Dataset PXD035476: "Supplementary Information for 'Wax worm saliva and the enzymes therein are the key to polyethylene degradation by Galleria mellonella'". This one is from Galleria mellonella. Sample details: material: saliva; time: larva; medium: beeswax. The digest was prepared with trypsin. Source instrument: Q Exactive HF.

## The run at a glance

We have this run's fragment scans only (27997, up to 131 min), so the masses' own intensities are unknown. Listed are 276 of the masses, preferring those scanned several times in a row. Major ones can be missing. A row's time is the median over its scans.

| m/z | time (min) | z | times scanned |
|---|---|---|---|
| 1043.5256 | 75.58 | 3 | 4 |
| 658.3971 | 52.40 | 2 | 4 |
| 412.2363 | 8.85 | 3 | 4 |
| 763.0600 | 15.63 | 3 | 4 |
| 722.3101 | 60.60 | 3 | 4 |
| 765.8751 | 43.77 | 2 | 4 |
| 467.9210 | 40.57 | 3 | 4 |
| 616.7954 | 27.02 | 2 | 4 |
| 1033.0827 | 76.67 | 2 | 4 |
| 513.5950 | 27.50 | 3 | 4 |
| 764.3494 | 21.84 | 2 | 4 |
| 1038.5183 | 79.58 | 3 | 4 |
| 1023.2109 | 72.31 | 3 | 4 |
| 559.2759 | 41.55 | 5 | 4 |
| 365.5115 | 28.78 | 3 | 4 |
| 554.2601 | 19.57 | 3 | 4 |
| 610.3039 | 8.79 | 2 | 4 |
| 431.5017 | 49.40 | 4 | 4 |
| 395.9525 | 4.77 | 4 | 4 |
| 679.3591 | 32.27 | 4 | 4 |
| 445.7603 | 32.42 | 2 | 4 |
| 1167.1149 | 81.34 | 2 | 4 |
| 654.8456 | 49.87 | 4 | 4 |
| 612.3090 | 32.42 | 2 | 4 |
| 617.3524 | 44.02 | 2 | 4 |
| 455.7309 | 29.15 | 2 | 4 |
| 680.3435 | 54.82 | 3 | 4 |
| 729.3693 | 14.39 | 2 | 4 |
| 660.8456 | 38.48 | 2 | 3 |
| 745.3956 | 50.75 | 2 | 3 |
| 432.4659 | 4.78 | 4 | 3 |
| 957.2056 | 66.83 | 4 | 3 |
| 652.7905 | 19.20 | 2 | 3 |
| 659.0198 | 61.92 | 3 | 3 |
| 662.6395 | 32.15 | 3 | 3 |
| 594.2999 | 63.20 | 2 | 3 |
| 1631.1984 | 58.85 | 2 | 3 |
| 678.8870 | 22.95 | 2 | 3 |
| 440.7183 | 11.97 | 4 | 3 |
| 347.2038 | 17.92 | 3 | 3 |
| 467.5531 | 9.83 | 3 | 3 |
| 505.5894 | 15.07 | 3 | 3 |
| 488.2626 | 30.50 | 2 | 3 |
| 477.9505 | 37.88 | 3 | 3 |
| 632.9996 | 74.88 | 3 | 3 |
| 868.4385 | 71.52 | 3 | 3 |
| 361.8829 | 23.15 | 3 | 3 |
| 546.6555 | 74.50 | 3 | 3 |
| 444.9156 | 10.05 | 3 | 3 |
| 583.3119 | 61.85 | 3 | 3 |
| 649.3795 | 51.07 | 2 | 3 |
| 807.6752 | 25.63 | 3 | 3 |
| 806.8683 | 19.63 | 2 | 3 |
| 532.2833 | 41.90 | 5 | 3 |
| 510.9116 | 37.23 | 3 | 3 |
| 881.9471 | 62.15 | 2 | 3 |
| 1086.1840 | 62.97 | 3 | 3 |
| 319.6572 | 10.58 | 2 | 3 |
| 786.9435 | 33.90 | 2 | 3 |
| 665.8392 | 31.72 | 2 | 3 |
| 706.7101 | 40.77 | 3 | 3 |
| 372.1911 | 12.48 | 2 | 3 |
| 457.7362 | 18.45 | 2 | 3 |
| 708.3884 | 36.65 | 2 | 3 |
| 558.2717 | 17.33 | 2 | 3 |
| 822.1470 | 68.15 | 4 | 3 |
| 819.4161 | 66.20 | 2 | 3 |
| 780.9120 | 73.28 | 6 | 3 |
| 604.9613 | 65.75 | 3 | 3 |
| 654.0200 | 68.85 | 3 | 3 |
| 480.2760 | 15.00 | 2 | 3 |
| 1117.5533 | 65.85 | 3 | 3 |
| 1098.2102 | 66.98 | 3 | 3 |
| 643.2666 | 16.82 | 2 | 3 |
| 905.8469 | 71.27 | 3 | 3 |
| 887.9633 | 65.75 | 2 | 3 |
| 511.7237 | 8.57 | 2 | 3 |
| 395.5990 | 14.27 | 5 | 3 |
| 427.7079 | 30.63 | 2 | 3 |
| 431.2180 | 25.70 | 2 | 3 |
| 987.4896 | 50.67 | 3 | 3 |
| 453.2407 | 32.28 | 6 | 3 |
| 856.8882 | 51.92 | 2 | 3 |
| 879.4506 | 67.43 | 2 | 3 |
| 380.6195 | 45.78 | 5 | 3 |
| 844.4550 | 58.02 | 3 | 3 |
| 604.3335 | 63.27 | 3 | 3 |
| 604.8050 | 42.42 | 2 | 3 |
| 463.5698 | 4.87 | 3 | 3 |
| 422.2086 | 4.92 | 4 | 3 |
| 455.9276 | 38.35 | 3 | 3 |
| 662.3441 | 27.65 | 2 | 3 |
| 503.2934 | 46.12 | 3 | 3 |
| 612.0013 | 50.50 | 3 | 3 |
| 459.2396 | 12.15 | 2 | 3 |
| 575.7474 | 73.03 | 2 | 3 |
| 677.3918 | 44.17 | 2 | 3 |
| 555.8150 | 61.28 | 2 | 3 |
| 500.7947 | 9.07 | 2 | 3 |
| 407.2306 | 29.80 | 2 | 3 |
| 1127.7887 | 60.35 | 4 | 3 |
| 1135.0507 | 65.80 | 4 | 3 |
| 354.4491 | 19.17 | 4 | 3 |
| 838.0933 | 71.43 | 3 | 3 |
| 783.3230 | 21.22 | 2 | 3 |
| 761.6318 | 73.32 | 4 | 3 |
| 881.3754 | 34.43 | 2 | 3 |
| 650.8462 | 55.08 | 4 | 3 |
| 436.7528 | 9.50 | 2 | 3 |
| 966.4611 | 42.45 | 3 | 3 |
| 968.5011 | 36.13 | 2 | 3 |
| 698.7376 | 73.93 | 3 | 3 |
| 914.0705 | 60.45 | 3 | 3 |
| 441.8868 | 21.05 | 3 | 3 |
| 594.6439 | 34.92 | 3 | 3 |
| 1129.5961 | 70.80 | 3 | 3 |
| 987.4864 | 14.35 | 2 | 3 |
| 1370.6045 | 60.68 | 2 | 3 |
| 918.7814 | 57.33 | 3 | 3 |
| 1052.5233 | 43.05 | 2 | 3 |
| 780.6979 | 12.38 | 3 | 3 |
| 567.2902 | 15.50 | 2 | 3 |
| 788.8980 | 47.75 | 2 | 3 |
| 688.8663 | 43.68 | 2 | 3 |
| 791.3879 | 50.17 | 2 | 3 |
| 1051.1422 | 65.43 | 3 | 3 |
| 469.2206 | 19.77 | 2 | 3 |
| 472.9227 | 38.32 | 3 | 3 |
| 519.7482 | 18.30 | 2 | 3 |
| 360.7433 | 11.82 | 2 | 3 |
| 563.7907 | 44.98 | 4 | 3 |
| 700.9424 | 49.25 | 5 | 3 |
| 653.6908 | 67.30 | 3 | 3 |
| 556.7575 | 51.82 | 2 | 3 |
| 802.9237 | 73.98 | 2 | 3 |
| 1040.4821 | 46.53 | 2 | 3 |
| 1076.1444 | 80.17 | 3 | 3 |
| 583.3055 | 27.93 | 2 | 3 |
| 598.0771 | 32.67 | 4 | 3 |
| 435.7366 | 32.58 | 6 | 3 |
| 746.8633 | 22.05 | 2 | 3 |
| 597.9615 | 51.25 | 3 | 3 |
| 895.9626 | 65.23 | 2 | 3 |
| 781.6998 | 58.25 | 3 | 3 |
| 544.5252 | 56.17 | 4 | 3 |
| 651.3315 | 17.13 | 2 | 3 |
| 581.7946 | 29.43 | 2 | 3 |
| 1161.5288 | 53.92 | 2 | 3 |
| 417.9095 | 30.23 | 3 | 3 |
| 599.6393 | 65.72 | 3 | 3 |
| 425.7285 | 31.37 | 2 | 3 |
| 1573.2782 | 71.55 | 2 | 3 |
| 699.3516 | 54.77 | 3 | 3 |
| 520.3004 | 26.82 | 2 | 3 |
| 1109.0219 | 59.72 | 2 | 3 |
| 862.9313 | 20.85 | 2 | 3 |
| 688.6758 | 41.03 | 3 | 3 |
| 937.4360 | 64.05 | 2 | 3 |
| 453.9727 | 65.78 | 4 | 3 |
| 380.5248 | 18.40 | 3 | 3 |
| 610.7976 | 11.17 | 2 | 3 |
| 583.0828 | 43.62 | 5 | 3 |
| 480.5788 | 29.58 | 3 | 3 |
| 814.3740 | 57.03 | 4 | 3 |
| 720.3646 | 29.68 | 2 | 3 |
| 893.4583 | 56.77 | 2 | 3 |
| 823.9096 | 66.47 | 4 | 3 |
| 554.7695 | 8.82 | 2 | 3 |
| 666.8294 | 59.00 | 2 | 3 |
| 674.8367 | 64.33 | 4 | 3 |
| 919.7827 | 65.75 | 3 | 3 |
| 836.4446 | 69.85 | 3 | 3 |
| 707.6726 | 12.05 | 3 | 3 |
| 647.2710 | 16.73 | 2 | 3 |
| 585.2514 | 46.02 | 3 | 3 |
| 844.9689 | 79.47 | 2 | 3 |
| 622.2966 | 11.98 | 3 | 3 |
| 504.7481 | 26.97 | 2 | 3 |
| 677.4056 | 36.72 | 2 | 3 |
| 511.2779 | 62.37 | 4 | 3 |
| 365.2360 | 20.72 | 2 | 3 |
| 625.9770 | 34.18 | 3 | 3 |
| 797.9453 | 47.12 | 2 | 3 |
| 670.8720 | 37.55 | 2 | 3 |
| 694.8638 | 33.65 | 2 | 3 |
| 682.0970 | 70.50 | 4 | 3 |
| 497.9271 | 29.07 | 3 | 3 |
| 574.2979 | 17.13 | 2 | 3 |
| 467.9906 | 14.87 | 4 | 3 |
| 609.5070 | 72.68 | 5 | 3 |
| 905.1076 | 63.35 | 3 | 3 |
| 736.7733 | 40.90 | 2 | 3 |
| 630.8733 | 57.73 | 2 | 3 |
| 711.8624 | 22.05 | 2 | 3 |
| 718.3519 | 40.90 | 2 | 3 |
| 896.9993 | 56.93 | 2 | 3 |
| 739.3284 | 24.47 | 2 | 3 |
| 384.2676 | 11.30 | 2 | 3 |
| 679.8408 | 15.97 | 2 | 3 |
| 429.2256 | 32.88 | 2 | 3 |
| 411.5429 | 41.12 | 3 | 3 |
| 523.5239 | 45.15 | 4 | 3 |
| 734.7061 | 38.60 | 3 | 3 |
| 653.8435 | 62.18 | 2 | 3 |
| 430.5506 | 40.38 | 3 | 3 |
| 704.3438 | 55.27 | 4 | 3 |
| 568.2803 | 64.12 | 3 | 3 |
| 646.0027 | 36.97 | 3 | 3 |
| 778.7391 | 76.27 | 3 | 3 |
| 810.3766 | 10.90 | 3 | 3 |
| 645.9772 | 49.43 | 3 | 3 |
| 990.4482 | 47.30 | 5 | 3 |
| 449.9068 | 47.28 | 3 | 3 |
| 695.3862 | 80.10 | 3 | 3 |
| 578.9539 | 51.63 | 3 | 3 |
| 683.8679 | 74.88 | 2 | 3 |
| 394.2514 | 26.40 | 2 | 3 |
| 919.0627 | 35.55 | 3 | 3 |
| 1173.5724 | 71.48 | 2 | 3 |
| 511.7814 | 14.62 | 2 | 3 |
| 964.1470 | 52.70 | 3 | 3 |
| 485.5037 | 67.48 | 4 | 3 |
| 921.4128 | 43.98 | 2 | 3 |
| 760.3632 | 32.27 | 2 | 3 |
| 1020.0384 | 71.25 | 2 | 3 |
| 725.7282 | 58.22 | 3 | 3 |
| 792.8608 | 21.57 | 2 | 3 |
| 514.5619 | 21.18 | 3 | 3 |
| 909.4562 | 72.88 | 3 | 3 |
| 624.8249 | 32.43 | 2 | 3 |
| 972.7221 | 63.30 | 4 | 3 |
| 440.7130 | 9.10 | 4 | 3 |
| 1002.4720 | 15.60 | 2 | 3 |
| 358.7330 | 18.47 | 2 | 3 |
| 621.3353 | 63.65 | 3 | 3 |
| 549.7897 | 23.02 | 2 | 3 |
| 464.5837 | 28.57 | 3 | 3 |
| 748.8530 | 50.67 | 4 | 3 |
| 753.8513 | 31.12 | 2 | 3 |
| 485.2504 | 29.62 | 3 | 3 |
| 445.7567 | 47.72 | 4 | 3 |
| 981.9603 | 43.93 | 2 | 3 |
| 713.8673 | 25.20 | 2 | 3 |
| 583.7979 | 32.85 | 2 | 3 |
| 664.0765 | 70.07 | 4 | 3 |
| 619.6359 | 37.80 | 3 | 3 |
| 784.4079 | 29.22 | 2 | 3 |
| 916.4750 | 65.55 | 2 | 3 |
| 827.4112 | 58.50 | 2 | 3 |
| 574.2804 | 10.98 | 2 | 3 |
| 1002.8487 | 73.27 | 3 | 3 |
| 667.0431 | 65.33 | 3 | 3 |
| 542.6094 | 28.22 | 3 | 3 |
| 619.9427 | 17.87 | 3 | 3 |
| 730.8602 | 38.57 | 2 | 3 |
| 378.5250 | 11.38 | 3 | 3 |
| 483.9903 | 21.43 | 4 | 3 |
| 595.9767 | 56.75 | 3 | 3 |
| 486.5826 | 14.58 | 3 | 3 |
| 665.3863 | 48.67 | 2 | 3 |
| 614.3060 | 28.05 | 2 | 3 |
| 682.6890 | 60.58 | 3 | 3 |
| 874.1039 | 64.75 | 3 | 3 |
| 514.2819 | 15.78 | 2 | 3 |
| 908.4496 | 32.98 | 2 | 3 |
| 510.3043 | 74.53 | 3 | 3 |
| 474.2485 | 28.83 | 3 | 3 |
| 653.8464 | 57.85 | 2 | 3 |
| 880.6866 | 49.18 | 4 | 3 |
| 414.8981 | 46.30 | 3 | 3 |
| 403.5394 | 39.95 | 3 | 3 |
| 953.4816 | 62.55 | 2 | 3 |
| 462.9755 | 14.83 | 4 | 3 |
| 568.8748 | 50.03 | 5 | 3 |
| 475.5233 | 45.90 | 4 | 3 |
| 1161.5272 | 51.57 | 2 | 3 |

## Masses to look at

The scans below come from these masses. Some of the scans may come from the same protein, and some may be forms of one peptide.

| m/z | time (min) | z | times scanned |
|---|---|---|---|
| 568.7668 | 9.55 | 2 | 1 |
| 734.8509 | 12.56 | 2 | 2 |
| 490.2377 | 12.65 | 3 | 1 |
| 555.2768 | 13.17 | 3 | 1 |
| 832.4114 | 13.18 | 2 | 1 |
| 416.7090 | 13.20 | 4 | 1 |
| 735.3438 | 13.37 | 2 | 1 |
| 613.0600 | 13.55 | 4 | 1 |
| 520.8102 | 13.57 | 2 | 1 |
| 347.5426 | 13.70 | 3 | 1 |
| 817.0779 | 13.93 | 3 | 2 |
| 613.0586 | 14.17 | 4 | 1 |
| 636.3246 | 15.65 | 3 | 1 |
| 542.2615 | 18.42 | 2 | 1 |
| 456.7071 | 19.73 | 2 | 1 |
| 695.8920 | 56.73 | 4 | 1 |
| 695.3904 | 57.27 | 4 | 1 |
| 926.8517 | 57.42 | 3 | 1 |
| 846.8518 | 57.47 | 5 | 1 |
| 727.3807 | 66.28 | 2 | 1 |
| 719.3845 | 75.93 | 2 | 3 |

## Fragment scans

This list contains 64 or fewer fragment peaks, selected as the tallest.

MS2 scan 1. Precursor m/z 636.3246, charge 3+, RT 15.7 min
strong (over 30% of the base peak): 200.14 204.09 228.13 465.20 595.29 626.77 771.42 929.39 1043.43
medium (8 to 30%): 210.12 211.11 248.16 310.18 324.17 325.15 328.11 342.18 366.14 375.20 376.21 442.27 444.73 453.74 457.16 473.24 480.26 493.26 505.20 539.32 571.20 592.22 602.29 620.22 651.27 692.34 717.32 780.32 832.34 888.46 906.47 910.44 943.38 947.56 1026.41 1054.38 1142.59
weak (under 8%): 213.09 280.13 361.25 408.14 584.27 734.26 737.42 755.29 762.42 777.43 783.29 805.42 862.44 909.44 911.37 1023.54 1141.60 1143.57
Proposed peptide: RPPEDPITPPPPTK + O-linked sugar of composition HexNAc1Hex1 (+365.132 Da) (site open)
Confidence in the match: strong
From: Phenoloxidase-activating factor 2 (LOC113510063, A0A6J1W8N1)
Peak assignments:
HexNAc oxonium 204.09
y2+ 248.16
y6-NH3++ 310.18
HexHexNAc oxonium 366.14
y4+ 442.27
b8-H2O++ 444.73
b8++ 453.74
b4+ 480.26
b9-H2O++ 493.26
y5+ 539.32
b5+ 595.29
b6+ 692.34
y7+ 737.42
Y0++ 771.42
a7+ 777.43
b7+ 805.42
b8-H2O+ 888.46
b8+ 906.47
y9+ 947.56

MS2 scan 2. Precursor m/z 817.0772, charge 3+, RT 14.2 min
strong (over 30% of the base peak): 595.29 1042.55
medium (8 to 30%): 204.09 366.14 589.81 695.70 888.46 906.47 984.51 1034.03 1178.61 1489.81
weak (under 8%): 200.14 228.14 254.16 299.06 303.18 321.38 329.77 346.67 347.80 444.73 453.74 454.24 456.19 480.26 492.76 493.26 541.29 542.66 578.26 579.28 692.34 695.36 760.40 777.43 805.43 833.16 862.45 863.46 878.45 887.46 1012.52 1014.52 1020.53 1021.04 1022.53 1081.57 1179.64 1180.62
Proposed peptide: RPPEDPITPPPPTKEEQR plus O-linked sugar of composition HexNAc1Hex1 (+365.132 Da), site not determined
Confidence in the match: strong
From: Phenoloxidase-activating factor 2 (LOC113510063, A0A6J1W8N1)
Peak assignments:
HexNAc oxonium 204.09
b2+ 254.16
y2+ 303.18
b6++ 346.67
HexHexNAc oxonium 366.14
b8-H2O++ 444.73
b8++ 453.74
b8++ isotope 454.24
b4+ 480.26
y8++ 492.76
b9-H2O++ 493.26
y9++ 541.29
b5-NH3+ 578.26
y10++ 589.81
b5+ 595.29
b6+ 692.34
Y0+++ 695.36
Y0+++ isotope 695.70
a7+ 777.43
b7+ 805.43
y7+ 887.46
b8-H2O+ 888.46
b8+ 906.47
y8+ 984.51
Y0++ 1042.55
y9+ 1081.57
y10+ 1178.61
y13+ 1489.81

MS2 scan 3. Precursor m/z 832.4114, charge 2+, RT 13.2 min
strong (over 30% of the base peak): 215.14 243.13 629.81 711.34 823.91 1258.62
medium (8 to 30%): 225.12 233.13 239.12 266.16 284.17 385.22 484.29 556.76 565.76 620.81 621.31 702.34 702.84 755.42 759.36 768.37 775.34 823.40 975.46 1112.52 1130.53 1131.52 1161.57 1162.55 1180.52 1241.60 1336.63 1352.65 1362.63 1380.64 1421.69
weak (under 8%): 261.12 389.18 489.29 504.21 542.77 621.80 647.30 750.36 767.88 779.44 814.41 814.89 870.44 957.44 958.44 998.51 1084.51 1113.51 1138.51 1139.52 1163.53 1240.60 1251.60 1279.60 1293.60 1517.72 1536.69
Proposed peptide: EIYPYQDRDVTHK
Confidence in the match: very strong
From: Phenoloxidase-activating factor 2 (LOC113510063, A0A6J1W8N1)
Peak assignments:
a2+ 215.14
b2-H2O+ 225.12
YP-CO internal 233.13
TH internal 239.12
b2+ 243.13
YP internal 261.12
y2-H2O+ 266.16
y2+ 284.17
y3+ 385.22
PYQ internal 389.18
y4+ 484.29
PYQD internal 504.21
y10-H2O++ 620.81
y10-NH3++ 621.31
y10++ 629.81
y11-H2O++ 702.34
y11-NH3++ 702.84
y11++ 711.34
b12-H2O++ 750.36
y6+ 755.42
b12++ 759.36
y12++ 767.88
PYQDRD internal 775.34
p-H2O++ 823.40
p-NH3++ 823.91
y7+ 870.44
y8+ 998.51
y9+ 1161.57
b9+ 1180.52
y10-H2O+ 1240.60
y10-NH3+ 1241.60
a10+ 1251.60
y10+ 1258.62
b10+ 1279.60
a11+ 1352.65
b11-H2O+ 1362.63
b11+ 1380.64
y11+ 1421.69
b12+ 1517.72

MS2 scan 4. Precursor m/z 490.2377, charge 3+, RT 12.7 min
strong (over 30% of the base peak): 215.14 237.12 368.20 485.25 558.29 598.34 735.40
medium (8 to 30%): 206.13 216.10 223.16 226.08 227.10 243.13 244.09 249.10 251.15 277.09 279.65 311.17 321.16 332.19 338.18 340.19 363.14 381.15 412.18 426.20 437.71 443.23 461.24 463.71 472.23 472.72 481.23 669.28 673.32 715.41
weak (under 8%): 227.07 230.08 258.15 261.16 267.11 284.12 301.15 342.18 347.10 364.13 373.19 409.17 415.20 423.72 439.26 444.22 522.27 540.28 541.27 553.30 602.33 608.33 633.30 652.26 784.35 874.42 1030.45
Proposed peptide: IEPVNDQDPEGQK
Confidence in the match: very strong
From: Phenoloxidase-activating factor 2 (LOC113510063, A0A6J1W8N1)
Peak assignments:
a2+ 215.14
b2+ 243.13
y2-NH3+ 258.15
y5++ 279.65
PEG internal 284.12
PVN internal 311.17
y3+ 332.19
b3+ 340.19
PEGQ internal 412.18
PVND internal 426.20
b4+ 439.26
y4-H2O+ 443.23
y4+ 461.24
y5-H2O+ 540.28
y5-NH3+ 541.27
b5+ 553.30
y5+ 558.29
PVNDQD internal 669.28
y6+ 673.32
y7-NH3+ 784.35
y9+ 1030.45

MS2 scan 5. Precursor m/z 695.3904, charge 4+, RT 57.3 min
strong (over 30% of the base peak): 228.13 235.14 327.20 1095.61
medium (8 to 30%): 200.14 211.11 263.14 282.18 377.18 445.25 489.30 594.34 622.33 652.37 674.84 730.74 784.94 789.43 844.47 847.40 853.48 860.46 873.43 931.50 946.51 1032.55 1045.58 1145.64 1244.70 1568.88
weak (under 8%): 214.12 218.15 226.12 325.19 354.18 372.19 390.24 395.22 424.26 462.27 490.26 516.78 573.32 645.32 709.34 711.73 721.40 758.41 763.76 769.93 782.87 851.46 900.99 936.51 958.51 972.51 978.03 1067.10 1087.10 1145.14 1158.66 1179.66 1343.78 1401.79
Proposed peptide: LNVYVGGGSLIHPQVVLTAAHYVATAK
Confidence in the match: very strong
From: Phenoloxidase-activating factor 2 (LOC113510063, A0A6J1W8N1)
Peak assignments:
a2+ 200.14
b2-NH3+ 211.11
NV internal 214.12
y2+ 218.15
PQ internal 226.12
b2+ 228.13
VY-CO internal 235.14
VY internal 263.14
PQV internal 325.19
b3+ 327.20
NVY internal 377.18
y4+ 390.24
y7++ 395.22
y5+ 489.30
y10++ 516.78
y11++ 573.32
y6+ 652.37
y21+++ 711.73
y22+++ 730.74
y23+++ 763.76
y15++ 784.94
y7+ 789.43
y16-H2O++ 844.47
y16++ 853.48
y8+ 860.46
y9+ 931.50
y10+ 1032.55
y21++ 1067.10
y22-NH3++ 1087.10
y22++ 1095.61
y23++ 1145.14
y11+ 1145.64
y12+ 1244.70
y13+ 1343.78
y15+ 1568.88

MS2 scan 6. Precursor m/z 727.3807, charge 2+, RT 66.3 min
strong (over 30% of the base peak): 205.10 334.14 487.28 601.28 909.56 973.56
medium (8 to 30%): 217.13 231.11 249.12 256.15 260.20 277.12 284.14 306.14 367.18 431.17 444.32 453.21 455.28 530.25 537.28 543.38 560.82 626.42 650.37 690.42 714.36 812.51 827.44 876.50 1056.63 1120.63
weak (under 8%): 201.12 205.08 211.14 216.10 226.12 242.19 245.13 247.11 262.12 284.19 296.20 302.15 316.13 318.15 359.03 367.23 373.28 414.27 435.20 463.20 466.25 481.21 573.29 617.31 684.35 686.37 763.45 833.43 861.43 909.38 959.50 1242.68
Proposed peptide: FGEFPWM[Oxidation]VAILK
Confidence in the match: very strong
From: Phenoloxidase-activating factor 2 (LOC113510063, A0A6J1W8N1)
Peak assignments:
b2+ 205.10
FP-CO internal 217.13
y2-H2O+ 242.19
FP internal 245.13
M[Oxidation]V internal 247.11
EF-CO internal 249.12
PW-CO internal 256.15
y2+ 260.20
EF internal 277.12
PW internal 284.14
a3+ 306.14
b3-H2O+ 316.13
M[Oxidation]VA internal 318.15
b3+ 334.14
y3+ 373.28
PWM[Oxidation] internal 431.17
y4+ 444.32
a4+ 453.21
y8-CH4SO++ 455.28
b4-H2O+ 463.20
b4+ 481.21
y8++ 487.28
PWM[Oxidation]V internal 530.25
y5+ 543.38
y9++ 560.82
PWM[Oxidation]VA internal 601.28
y6-CH4SO+ 626.42
y6+ 690.42
PWM[Oxidation]VAI internal 714.36
y7-CH4SO+ 812.51
y7+ 876.50
y8-CH4SO+ 909.56
y8+ 973.56
y9-CH4SO+ 1056.63
y9+ 1120.63
y11-CH4SO+ 1242.68

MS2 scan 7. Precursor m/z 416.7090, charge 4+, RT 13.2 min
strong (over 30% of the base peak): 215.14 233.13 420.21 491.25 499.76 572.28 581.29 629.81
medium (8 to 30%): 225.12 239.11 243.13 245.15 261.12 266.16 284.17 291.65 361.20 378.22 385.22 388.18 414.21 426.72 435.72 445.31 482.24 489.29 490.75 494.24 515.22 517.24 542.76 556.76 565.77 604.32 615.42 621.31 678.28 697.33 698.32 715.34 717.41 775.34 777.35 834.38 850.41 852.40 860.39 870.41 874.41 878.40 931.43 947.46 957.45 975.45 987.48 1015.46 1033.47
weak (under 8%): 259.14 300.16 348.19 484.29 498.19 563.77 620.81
Same neutral mass as scan 3, in a different charge state and at about the same time. The peaks in common include that scan's b2+, y2+, y3+, y4+ and y10++.
Proposed peptide: EIYPYQDRDVTHK
Confidence in the match: very strong
From: Phenoloxidase-activating factor 2 (LOC113510063, A0A6J1W8N1)
Peak assignments:
a2+ 215.14
b2-H2O+ 225.12
YP-CO internal 233.13
TH internal 239.11
b2+ 243.13
YP internal 261.12
y2-H2O+ 266.16
y2+ 284.17
y5-NH3++ 291.65
y5++ 300.16
y6++ 378.22
y3+ 385.22
y10+++ 420.21
y7-H2O++ 426.72
y7++ 435.72
y4+ 484.29
y8-H2O++ 490.75
y8-NH3++ 491.25
y8++ 499.76
QDRD internal 515.22
y9-H2O++ 572.28
y9++ 581.29
y10-H2O++ 620.81
y10-H2O++ isotope 621.31
y10++ 629.81
PYQDRD internal 775.34
b6-NH3+ 777.35

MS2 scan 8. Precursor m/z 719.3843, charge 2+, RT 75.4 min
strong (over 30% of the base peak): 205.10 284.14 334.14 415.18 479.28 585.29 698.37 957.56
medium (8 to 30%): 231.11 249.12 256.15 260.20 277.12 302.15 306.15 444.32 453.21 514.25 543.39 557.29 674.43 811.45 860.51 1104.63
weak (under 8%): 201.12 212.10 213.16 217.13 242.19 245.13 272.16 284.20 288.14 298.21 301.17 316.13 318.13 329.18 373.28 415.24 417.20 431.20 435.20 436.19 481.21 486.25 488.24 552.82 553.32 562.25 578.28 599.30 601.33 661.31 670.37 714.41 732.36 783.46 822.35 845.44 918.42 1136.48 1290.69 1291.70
Against scan 6, this peptide measures about 15.99 Da lighter. Shared peaks include scan 6's b2+, b3+, b4+, y2+, y3+, y4+ and y5+. Moved by the same mass, divided by the ion's charge: scan 6's y6+ to 674.43, y7+ to 860.51, y8+ to 957.56, y8++ to 479.28, y9+ to 1104.63.
Proposed peptide: FGEFPWMVAILK
Confidence in the match: very strong
From: Phenoloxidase-activating factor 2 (LOC113510063, A0A6J1W8N1)
Peak assignments:
b2+ 205.10
FP-CO internal 217.13
y2-H2O+ 242.19
FP internal 245.13
EF-CO internal 249.12
PW-CO internal 256.15
y2+ 260.20
EF internal 277.12
PW internal 284.14
VAI internal 284.20
AIL internal 298.21
MVA internal 302.15
a3+ 306.15
b3-H2O+ 316.13
WM internal 318.13
b3+ 334.14
y3+ 373.28
PWM internal 415.18
MVAI internal 415.24
WMV internal 417.20
y4+ 444.32
a4+ 453.21
y8++ 479.28
b4+ 481.21
WMVA internal 488.24
PWMV internal 514.25
y5+ 543.39
y9++ 552.82
y9++ isotope 553.32
FPWM internal 562.25
PWMVA internal 585.29
y6+ 674.43
PWMVAI internal 698.37
y7+ 860.51
y8+ 957.56
y9+ 1104.63
y11+ 1290.69
y11+ isotope 1291.70

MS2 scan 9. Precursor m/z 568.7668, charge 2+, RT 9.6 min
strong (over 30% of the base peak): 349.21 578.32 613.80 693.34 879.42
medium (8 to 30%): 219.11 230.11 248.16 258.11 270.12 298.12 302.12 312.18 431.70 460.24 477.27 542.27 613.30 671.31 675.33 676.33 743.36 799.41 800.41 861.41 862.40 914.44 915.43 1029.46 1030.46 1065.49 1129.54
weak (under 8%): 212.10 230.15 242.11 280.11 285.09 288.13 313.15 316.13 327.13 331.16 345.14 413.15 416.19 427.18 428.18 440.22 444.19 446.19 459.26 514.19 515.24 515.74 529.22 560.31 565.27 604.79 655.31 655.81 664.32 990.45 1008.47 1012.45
Proposed peptide: AGEWDTQTTK
Confidence in the match: very strong
From: Phenoloxidase-activating factor 2 (LOC113510063, A0A6J1W8N1)
Peak assignments:
a3+ 230.11
y2-H2O+ 230.15
y2+ 248.16
b3+ 258.11
EW-CO internal 288.13
EW-H2O internal 298.12
WD internal 302.12
TQT-H2O internal 313.15
EW internal 316.13
DTQ-H2O internal 327.13
TQT internal 331.16
DTQ internal 345.14
y3+ 349.21
a4+ 416.19
y7-NH3++ 431.70
y7++ 440.22
b4+ 444.19
DTQT internal 446.19
y4-H2O+ 459.26
y4-NH3+ 460.24
y4+ 477.27
y5+ 578.32
y6-H2O+ 675.33
y6+ 693.34
y7-H2O+ 861.41
y7-NH3+ 862.40
y7+ 879.42
y8-H2O+ 990.45
y8+ 1008.47
y9+ 1065.49
Probably mixed in: AFGTTPVDDKETEHR [z=3] - b2+ 219.11, y4+ 542.27, y5+ 671.31, y6+ 799.41, y7+ 914.44, y8+ 1029.46

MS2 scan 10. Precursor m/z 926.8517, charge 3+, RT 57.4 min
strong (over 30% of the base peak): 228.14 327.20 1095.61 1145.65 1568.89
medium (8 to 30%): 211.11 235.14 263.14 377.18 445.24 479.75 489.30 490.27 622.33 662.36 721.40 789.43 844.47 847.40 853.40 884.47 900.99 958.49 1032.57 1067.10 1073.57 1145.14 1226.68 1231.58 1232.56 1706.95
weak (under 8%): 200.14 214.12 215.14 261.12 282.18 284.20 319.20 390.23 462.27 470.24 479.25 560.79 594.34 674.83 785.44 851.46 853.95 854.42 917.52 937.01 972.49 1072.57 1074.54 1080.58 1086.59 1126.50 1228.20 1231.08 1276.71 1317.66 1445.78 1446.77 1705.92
The same neutral mass as scan 5, in a different charge state and at about the same time. Recurring here: scan 5's y4+, y5+, y7+, y11+, y15+, y21++, y22++ and y23++.
Proposed peptide: LNVYVGGGSLIHPQVVLTAAHYVATAK
Confidence in the match: strong
From: Phenoloxidase-activating factor 2 (LOC113510063, A0A6J1W8N1)
Peak assignments:
a2+ 200.14
b2-NH3+ 211.11
NV internal 214.12
LT internal 215.14
b2+ 228.14
VY-CO internal 235.14
VY internal 263.14
y3+ 319.20
b3+ 327.20
NVY internal 377.18
y4+ 390.23
a4+ 462.27
y5+ 489.30
b4+ 490.27
y7+ 789.43
y16-H2O++ 844.47
y21++ 1067.10
y22-H2O++ 1086.59
y22++ 1095.61
y23++ 1145.14
y11+ 1145.65
y24++ 1226.68
y15+ 1568.89

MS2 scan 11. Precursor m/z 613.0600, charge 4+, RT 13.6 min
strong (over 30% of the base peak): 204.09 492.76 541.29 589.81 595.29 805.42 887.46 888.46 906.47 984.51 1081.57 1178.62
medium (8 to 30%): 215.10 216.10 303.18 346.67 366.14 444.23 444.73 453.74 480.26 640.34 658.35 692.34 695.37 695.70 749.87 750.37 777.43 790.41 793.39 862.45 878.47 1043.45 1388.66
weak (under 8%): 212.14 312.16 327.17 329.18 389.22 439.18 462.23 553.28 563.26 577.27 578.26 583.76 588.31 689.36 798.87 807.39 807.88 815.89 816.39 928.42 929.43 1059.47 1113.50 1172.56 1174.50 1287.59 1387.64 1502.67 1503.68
Proposed peptide: RPPEDPITPPPPTKEEQR with O-linked sugar of composition HexNAc1Hex1 (+365.132 Da) (unlocalised)
Confidence in the match: strong
From: Phenoloxidase-activating factor 2 (LOC113510063, A0A6J1W8N1)
Peak assignments:
HexNAc oxonium 204.09
y2+ 303.18
b6++ 346.67
HexHexNAc oxonium 366.14
PPPP internal 389.22
PPED internal 439.18
y7++ 444.23
b8-H2O++ 444.73
b8++ 453.74
b4+ 480.26
y8++ 492.76
y9++ 541.29
b5-H2O+ 577.27
b5-NH3+ 578.26
y10++ 589.81
b5+ 595.29
y11++ 640.34
y5+ 689.36
b6+ 692.34
Y0+++ 695.37
a7+ 777.43
y6+ 790.41
b7+ 805.42
a8+ 878.47
y7+ 887.46
b8-H2O+ 888.46
b8+ 906.47
y8+ 984.51
y9+ 1081.57
y10+ 1178.62

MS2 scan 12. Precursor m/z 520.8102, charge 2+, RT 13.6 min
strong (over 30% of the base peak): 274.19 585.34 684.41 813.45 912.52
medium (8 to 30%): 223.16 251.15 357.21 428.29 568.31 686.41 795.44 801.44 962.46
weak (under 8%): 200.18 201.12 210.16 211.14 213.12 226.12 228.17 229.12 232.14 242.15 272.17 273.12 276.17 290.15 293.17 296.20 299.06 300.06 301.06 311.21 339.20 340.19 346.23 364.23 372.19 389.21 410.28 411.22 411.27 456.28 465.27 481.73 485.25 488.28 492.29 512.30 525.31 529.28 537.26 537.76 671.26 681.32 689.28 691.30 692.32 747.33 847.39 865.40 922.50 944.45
Proposed peptide: KVEVPVVDR
Confidence in the match: very strong
From: Phenoloxidase-activating factor 2 (LOC113510063, A0A6J1W8N1)
Peak assignments:
a2+ 200.18
VE-CO internal 201.12
b2-H2O+ 210.16
b2-NH3+ 211.14
b2+ 228.17
VE internal 229.12
y2-NH3+ 273.12
y2+ 290.15
y5++ 293.17
VPV internal 296.20
b3-H2O+ 339.20
b3-NH3+ 340.19
b3+ 357.21
y3-NH3+ 372.19
a4+ 428.29
b4+ 456.28
y4+ 488.28
p-NH3++ 512.30
y5-NH3+ 568.31
y5+ 585.34
y6+ 684.41
y7-H2O+ 795.44
y7+ 813.45
y8+ 912.52

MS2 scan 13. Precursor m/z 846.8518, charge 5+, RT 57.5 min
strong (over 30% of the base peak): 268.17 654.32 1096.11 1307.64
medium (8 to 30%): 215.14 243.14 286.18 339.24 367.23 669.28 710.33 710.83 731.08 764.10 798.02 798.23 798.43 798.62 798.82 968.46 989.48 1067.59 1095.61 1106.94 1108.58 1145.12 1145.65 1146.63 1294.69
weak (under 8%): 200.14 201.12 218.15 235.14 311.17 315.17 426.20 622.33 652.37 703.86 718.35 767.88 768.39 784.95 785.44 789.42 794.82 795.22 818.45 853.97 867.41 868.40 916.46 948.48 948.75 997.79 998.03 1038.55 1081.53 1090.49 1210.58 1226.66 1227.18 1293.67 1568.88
Proposed peptide: IEPVNDQDPEGQKLNVYVGGGSLIHPQVVLTAAHYVATAK as its M+2 isotope
Confidence in the match: moderate
From: Phenoloxidase-activating factor 2 (LOC113510063, A0A6J1W8N1), if the peptide is right
Peak assignments:
y2-H2O+ 200.14
y2-NH3+ 201.12
a2+ 215.14
y2+ 218.15
b2+ 243.14
y9+++ 311.17
y6+ 652.37
y15++ 784.95
y15++ isotope 785.44
y7+ 789.42
y38^5 798.02
y38^5 isotope 798.23
y38^5 2nd isotope 798.43
y22++ 1095.61
y22++ isotope 1096.11
y11+ 1145.65
y24++ 1226.66
y15+ 1568.88

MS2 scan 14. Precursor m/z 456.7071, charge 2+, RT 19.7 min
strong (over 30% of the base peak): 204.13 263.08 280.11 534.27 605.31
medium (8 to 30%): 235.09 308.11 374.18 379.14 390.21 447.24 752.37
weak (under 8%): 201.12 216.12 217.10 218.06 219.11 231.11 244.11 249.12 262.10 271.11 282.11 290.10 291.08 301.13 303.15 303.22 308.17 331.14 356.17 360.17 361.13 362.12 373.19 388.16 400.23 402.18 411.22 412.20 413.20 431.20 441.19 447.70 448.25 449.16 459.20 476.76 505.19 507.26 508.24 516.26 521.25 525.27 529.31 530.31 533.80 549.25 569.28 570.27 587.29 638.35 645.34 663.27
Proposed peptide: C[Carbamidomethyl]FASGWGK
Confidence in the match: very strong
From: Phenoloxidase-activating factor 2 (LOC113510063, A0A6J1W8N1)
Peak assignments:
y2+ 204.13
GW-CO internal 216.12
FA internal 219.11
GW internal 244.11
a2+ 280.11
b2-H2O+ 290.10
GWG internal 301.13
b2+ 308.11
SGW internal 331.14
b3-H2O+ 361.13
y3-NH3+ 373.19
b3+ 379.14
SGWG internal 388.16
y3+ 390.21
ASGW internal 402.18
y4+ 447.24
p-H2O++ 447.70
b5-H2O+ 505.19
y5-H2O+ 516.26
y5+ 534.27
y6-H2O+ 587.29
y6+ 605.31
y7+ 752.37

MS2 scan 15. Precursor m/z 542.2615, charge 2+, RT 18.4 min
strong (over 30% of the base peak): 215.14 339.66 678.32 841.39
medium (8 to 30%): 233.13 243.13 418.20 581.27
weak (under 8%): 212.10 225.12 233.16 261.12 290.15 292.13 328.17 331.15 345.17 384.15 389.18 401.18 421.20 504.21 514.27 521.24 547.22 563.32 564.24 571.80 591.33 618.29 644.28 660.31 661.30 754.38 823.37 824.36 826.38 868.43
Compared with scan 3, the neutral mass is about 580.30 Da lighter. Shared peaks include scan 3's b2+. Shifted by that mass, divided by the ion's charge: scan 3's y7+ to 290.15 (y2+ here), y8+ to 418.20 (y3+ here), y9+ to 581.27 (y4+ here), y10+ to 678.32 (y5+ here), y10++ to 339.66 (y5++ here).
Proposed peptide: EIYPYQDR
Confidence in the match: very strong
From: Phenoloxidase-activating factor 2 (LOC113510063, A0A6J1W8N1)
Peak assignments:
a2+ 215.14
b2-H2O+ 225.12
YP-CO internal 233.13
b2+ 243.13
YP internal 261.12
y2+ 290.15
YQ internal 292.13
y5-NH3++ 331.15
y5++ 339.66
PYQ internal 389.18
y3-NH3+ 401.18
y3+ 418.20
y6++ 421.20
PYQD internal 504.21
y4-NH3+ 564.24
y4+ 581.27
y5-H2O+ 660.31
y5-NH3+ 661.30
y5+ 678.32
y6-H2O+ 823.37
y6-NH3+ 824.36
y6+ 841.39

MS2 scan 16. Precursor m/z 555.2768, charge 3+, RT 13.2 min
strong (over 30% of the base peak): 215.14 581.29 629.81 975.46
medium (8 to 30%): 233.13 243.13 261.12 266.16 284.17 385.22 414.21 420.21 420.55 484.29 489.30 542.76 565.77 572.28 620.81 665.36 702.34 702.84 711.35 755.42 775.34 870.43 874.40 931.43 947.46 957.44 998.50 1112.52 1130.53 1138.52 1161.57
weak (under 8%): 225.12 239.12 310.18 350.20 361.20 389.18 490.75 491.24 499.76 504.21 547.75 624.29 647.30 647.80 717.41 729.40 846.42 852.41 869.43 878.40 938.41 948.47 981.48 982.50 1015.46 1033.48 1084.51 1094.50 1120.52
The same neutral mass as scan 3, at another charge and at about the same time. Shared peaks include scan 3's y2+, y3+, y4+, y6+, y8+, y9+, y10++ and y11++.
Proposed peptide: EIYPYQDRDVTHK
Confidence in the match: very strong
From: Phenoloxidase-activating factor 2 (LOC113510063, A0A6J1W8N1)
Peak assignments:
a2+ 215.14
b2-H2O+ 225.12
YP-CO internal 233.13
TH internal 239.12
b2+ 243.13
YP internal 261.12
y2-H2O+ 266.16
y2+ 284.17
y3+ 385.22
PYQ internal 389.18
y10+++ 420.21
y10+++ isotope 420.55
y4+ 484.29
y8-H2O++ 490.75
y8-NH3++ 491.24
y8++ 499.76
PYQD internal 504.21
y9-H2O++ 572.28
y9++ 581.29
y10-H2O++ 620.81
y10++ 629.81
y11-H2O++ 702.34
y11-NH3++ 702.84
y11++ 711.35
y6+ 755.42
PYQDRD internal 775.34
y8-NH3+ 981.48
y8+ 998.50
y9+ 1161.57

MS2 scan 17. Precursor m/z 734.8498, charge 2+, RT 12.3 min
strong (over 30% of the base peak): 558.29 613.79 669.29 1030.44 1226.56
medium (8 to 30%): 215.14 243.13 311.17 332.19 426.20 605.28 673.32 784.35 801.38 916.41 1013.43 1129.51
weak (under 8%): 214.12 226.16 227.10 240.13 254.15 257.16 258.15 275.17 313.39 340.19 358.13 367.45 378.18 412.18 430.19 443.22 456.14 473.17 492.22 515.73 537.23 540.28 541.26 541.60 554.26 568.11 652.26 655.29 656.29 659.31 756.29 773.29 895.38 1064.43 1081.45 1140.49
Same neutral mass as scan 4, in a different charge state and at about the same time. Shared peaks include scan 4's b2+, b3+, y3+, y5+, y6+ and y9+.
Proposed peptide: IEPVNDQDPEGQK
Confidence in the match: very strong
From: Phenoloxidase-activating factor 2 (LOC113510063, A0A6J1W8N1)
Peak assignments:
VN internal 214.12
a2+ 215.14
EP internal 227.10
b2+ 243.13
y2-H2O+ 257.16
y2-NH3+ 258.15
y2+ 275.17
PVN internal 311.17
y3+ 332.19
b3+ 340.19
NDQ internal 358.13
PEGQ internal 412.18
PVND internal 426.20
y4-H2O+ 443.22
NDQD internal 473.17
y9++ 515.73
y5-H2O+ 540.28
y5-NH3+ 541.26
PVNDQ internal 554.26
y5+ 558.29
y11-NH3++ 605.28
y11++ 613.79
y6-NH3+ 656.29
PVNDQD internal 669.29
y6+ 673.32
y7-NH3+ 784.35
y7+ 801.38
y8+ 916.41
y9-NH3+ 1013.43
y9+ 1030.44
y10+ 1129.51
y11+ 1226.56

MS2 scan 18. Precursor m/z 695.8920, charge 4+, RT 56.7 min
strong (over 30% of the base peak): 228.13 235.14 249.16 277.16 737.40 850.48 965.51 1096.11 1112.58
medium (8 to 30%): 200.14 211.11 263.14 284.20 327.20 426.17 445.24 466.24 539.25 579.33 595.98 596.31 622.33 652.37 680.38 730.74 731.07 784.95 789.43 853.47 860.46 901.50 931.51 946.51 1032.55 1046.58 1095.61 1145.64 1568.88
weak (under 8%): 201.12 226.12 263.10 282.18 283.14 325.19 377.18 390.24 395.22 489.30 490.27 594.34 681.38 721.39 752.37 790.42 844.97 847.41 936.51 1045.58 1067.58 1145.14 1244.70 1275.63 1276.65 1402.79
Proposed peptide: LNVYVGGGSLIHPQVVLTAAHYVATAK as its M+2 isotope
Confidence in the match: very strong
From: Phenoloxidase-activating factor 2 (LOC113510063, A0A6J1W8N1)
Peak assignments:
a2+ 200.14
y2-NH3+ 201.12
b2-NH3+ 211.11
b2+ 228.13
PQV internal 325.19
b3+ 327.20
NVY internal 377.18
y4+ 390.24
y7++ 395.22
y5+ 489.30
b4+ 490.27
y6+ 652.37
y22+++ 730.74
y22+++ isotope 731.07
y15++ 784.95
y7+ 789.43
y16-NH3++ 844.97
y16++ 853.47
y8+ 860.46
y17-NH3++ 901.50
y9+ 931.51
y10+ 1032.55
y22++ 1095.61
y22++ isotope 1096.11
y23++ 1145.14
y11+ 1145.64
y12+ 1244.70
y15+ 1568.88

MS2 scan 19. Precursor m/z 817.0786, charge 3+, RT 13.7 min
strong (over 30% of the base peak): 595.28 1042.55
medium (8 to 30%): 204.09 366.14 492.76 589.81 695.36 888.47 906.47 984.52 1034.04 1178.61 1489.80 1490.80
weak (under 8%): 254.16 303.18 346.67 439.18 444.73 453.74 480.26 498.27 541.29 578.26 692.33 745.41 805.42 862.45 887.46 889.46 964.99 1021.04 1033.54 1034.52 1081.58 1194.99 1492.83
Proposed peptide: RPPEDPITPPPPTKEEQR and O-linked sugar of composition HexNAc1Hex1 (+365.132 Da), position not fixed by the fragments
Confidence in the match: strong
From: Phenoloxidase-activating factor 2 (LOC113510063, A0A6J1W8N1)
Peak assignments:
HexNAc oxonium 204.09
b2+ 254.16
y2+ 303.18
b6++ 346.67
HexHexNAc oxonium 366.14
PPED internal 439.18
b8-H2O++ 444.73
b8++ 453.74
b4+ 480.26
y8++ 492.76
y9++ 541.29
b5-NH3+ 578.26
y10++ 589.81
b5+ 595.28
b6+ 692.33
Y0+++ 695.36
y13++ 745.41
b7+ 805.42
y7+ 887.46
b8-H2O+ 888.47
b8+ 906.47
y8+ 984.52
Y0++ 1042.55
y9+ 1081.58
y10+ 1178.61
y13+ 1489.80
y13+ isotope 1490.80

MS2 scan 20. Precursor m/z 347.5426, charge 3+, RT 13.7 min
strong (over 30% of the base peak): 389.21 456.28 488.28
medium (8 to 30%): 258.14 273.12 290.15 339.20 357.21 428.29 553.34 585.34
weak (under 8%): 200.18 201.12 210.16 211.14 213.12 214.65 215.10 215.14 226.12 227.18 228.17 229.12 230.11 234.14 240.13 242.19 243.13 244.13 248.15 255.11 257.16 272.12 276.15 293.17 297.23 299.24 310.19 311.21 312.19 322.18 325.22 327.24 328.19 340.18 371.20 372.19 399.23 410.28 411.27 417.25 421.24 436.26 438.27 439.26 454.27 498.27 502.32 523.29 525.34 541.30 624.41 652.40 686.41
Same neutral mass as scan 12, at another charge and at about the same time. Shared peaks include scan 12's b2+, b3+, b4+, y2+, y4+, y5+ and y5++.
Proposed peptide: KVEVPVVDR
Confidence in the match: very strong
From: Phenoloxidase-activating factor 2 (LOC113510063, A0A6J1W8N1)
Peak assignments:
a2+ 200.18
VE-CO internal 201.12
b2-H2O+ 210.16
b2-NH3+ 211.14
VD internal 215.10
b2+ 228.17
VE internal 229.12
y2-NH3+ 273.12
y2+ 290.15
y5++ 293.17
VEV internal 328.19
b3-H2O+ 339.20
b3-NH3+ 340.18
b3+ 357.21
y3-H2O+ 371.20
y3-NH3+ 372.19
y3+ 389.21
a4+ 428.29
b4-H2O+ 438.27
b4-NH3+ 439.26
b4+ 456.28
y4+ 488.28
a5+ 525.34
b5+ 553.34
y5+ 585.34
a6+ 624.41
b6+ 652.40
Probably mixed in: LKDPSLLEK [z=3] - b2+ 242.19, y2+ 276.15, b4+ 454.27, y4+ 502.32, b5+ 541.30, y6+ 686.41

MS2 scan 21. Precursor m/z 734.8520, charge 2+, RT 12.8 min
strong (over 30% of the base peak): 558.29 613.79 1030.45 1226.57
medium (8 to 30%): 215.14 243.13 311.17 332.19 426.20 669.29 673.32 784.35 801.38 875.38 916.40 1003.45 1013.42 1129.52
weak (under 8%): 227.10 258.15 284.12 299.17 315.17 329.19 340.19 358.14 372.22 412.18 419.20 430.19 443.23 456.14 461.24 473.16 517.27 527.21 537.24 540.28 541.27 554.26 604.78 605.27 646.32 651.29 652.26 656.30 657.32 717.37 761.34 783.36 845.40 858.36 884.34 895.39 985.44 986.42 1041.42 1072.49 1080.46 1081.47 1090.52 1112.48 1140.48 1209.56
The same neutral mass as scan 4, in a different charge state and at about the same time. Shared peaks include scan 4's b2+, b3+, y3+, y4+, y5+, y6+ and y9+.
Proposed peptide: IEPVNDQDPEGQK
Confidence in the match: very strong
From: Phenoloxidase-activating factor 2 (LOC113510063, A0A6J1W8N1)
Peak assignments:
a2+ 215.14
EP internal 227.10
b2+ 243.13
y2-NH3+ 258.15
PEG internal 284.12
PVN internal 311.17
y3-NH3+ 315.17
y3+ 332.19
b3+ 340.19
NDQ internal 358.14
PEGQ internal 412.18
PVND internal 426.20
y4-H2O+ 443.23
y4+ 461.24
NDQD internal 473.16
y5-H2O+ 540.28
y5-NH3+ 541.27
PVNDQ internal 554.26
y5+ 558.29
y11-H2O++ 604.78
y11-NH3++ 605.27
y11++ 613.79
y6-NH3+ 656.30
PVNDQD internal 669.29
y6+ 673.32
y7-H2O+ 783.36
y7-NH3+ 784.35
y7+ 801.38
y8+ 916.40
y9-NH3+ 1013.42
y9+ 1030.45
y10-NH3+ 1112.48
y10+ 1129.52
y11+ 1226.57

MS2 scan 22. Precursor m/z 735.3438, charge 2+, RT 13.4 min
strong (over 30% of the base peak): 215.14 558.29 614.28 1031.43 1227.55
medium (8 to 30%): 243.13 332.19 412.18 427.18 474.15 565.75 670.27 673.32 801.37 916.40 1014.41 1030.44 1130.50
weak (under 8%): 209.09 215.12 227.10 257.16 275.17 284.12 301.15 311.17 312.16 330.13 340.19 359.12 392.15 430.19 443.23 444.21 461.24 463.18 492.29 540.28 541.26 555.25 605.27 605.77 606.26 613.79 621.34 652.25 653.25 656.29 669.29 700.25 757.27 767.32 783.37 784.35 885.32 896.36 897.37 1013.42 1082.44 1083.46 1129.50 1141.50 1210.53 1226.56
Compared with scan 4, this peptide measures about 0.98 Da heavier. Recurring here: that scan's b2+, b3+, y3+, y4+, y5+ and y6+. Moved by the same mass: that scan's y9+ to 1031.43.
Proposed peptide: IEPVN[Deamidated]DQDPEGQK
Confidence in the match: very strong
From: Phenoloxidase-activating factor 2 (LOC113510063, A0A6J1W8N1)
Peak assignments:
EP-H2O internal 209.09
a2+ 215.14
EP internal 227.10
b2+ 243.13
y2-H2O+ 257.16
y2+ 275.17
PEG internal 284.12
PVN[Deamidated] internal 312.16
VN[Deamidated]D internal 330.13
y3+ 332.19
b3+ 340.19
N[Deamidated]DQ internal 359.12
PEGQ internal 412.18
PVN[Deamidated]D internal 427.18
y4-H2O+ 443.23
y4-NH3+ 444.21
y4+ 461.24
N[Deamidated]DQD internal 474.15
y5-H2O+ 540.28
y5-NH3+ 541.26
PVN[Deamidated]DQ internal 555.25
y5+ 558.29
y10++ 565.75
y11-H2O++ 605.27
y11++ 614.28
y6-NH3+ 656.29
PVN[Deamidated]DQD internal 670.27
y6+ 673.32
y7-H2O+ 783.37
y7-NH3+ 784.35
y7+ 801.37
y8+ 916.40
y9-H2O+ 1013.42
y9-NH3+ 1014.41
y9+ 1031.43
y10+ 1130.50
y11-NH3+ 1210.53
y11+ 1227.55

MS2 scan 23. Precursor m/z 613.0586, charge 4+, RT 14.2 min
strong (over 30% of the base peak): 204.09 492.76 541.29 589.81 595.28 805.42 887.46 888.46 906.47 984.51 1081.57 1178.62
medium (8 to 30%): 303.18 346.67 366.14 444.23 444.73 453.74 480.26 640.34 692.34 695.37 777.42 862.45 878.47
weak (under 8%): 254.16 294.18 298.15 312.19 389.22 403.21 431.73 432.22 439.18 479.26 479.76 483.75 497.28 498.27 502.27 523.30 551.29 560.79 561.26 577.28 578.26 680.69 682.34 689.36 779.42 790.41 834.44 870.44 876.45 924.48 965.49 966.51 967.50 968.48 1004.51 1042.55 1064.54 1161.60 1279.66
Proposed peptide: RPPEDPITPPPPTKEEQR with O-linked sugar of composition HexNAc1Hex1 (+365.132 Da); the site is not settled
Confidence in the match: strong
From: Phenoloxidase-activating factor 2 (LOC113510063, A0A6J1W8N1)
Peak assignments:
HexNAc oxonium 204.09
b2+ 254.16
PIT-H2O internal 294.18
b5++ 298.15
y2+ 303.18
PIT internal 312.19
b6++ 346.67
HexHexNAc oxonium 366.14
PPPP internal 389.22
b7++ 403.21
y3+ 432.22
PPED internal 439.18
y7++ 444.23
b8-H2O++ 444.73
b8++ 453.74
b4+ 480.26
y8-H2O++ 483.75
y8++ 492.76
b9++ 502.27
y9++ 541.29
y4+ 561.26
b5-H2O+ 577.28
b5-NH3+ 578.26
y10++ 589.81
b5+ 595.28
y11++ 640.34
PPTKEE internal 682.34
y5+ 689.36
b6+ 692.34
Y0+++ 695.37
a7+ 777.42
y6+ 790.41
b7+ 805.42
a8+ 878.47
y7+ 887.46
b8-H2O+ 888.46
b8+ 906.47
y8-H2O+ 966.51
y8+ 984.51
y9-NH3+ 1064.54
y9+ 1081.57
y10-NH3+ 1161.60
y10+ 1178.62
y11+ 1279.66

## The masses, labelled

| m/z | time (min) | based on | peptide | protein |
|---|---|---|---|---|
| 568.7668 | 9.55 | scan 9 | AGEWDTQTTK | LOC113510063 |
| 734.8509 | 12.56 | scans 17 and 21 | IEPVNDQDPEGQK | LOC113510063 |
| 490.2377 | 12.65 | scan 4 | IEPVNDQDPEGQK | LOC113510063 |
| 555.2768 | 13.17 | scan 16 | EIYPYQDRDVTHK | LOC113510063 |
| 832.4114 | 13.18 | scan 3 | EIYPYQDRDVTHK | LOC113510063 |
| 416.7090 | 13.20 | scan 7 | EIYPYQDRDVTHK | LOC113510063 |
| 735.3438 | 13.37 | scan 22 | IEPVN[Deamidated]DQDPEGQK | LOC113510063 |
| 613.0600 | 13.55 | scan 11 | RPPEDPITPPPPTKEEQR + O-linked sugar of composition HexNAc1Hex1 (+365.132 Da) (site open) | LOC113510063 |
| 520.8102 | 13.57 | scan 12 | KVEVPVVDR | LOC113510063 |
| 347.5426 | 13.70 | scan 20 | KVEVPVVDR | LOC113510063 |
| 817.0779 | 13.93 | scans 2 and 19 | RPPEDPITPPPPTKEEQR, carrying O-linked sugar of composition HexNAc1Hex1 (+365.132 Da) at an undetermined site | LOC113510063 |
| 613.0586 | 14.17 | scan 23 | RPPEDPITPPPPTKEEQR with O-linked sugar of composition HexNAc1Hex1 (+365.132 Da) (unlocalised) | LOC113510063 |
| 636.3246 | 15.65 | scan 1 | RPPEDPITPPPPTK and O-linked sugar of composition HexNAc1Hex1 (+365.132 Da), position not fixed by the fragments | LOC113510063 |
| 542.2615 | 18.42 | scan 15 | EIYPYQDR | LOC113510063 |
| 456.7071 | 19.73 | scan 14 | C[Carbamidomethyl]FASGWGK | LOC113510063 |
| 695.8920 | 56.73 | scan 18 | LNVYVGGGSLIHPQVVLTAAHYVATAK as its M+2 isotope | LOC113510063 |
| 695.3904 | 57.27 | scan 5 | LNVYVGGGSLIHPQVVLTAAHYVATAK | LOC113510063 |
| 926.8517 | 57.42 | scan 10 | LNVYVGGGSLIHPQVVLTAAHYVATAK | LOC113510063 |
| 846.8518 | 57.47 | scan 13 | IEPVNDQDPEGQKLNVYVGGGSLIHPQVVLTAAHYVATAK as its M+2 isotope (uncertain) | LOC113510063, if the peptide is right |
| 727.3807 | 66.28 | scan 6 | FGEFPWM[Oxidation]VAILK | LOC113510063 |
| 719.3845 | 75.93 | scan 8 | FGEFPWMVAILK | LOC113510063 |

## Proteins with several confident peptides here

- Scans 1, 2, 3, 4, 5, 6, 7, 8, 9, 10, 11, 12, 14, 15, 16, 17, 18, 19, 20, 21, 22 and 23: 10 peptides of Phenoloxidase-activating factor 2 (LOC113510063, A0A6J1W8N1). These scans cover residues 4-21, 46-97, 103-125, 173-180 and 195-203 of its 303 residues. Scan 13 may belong here too.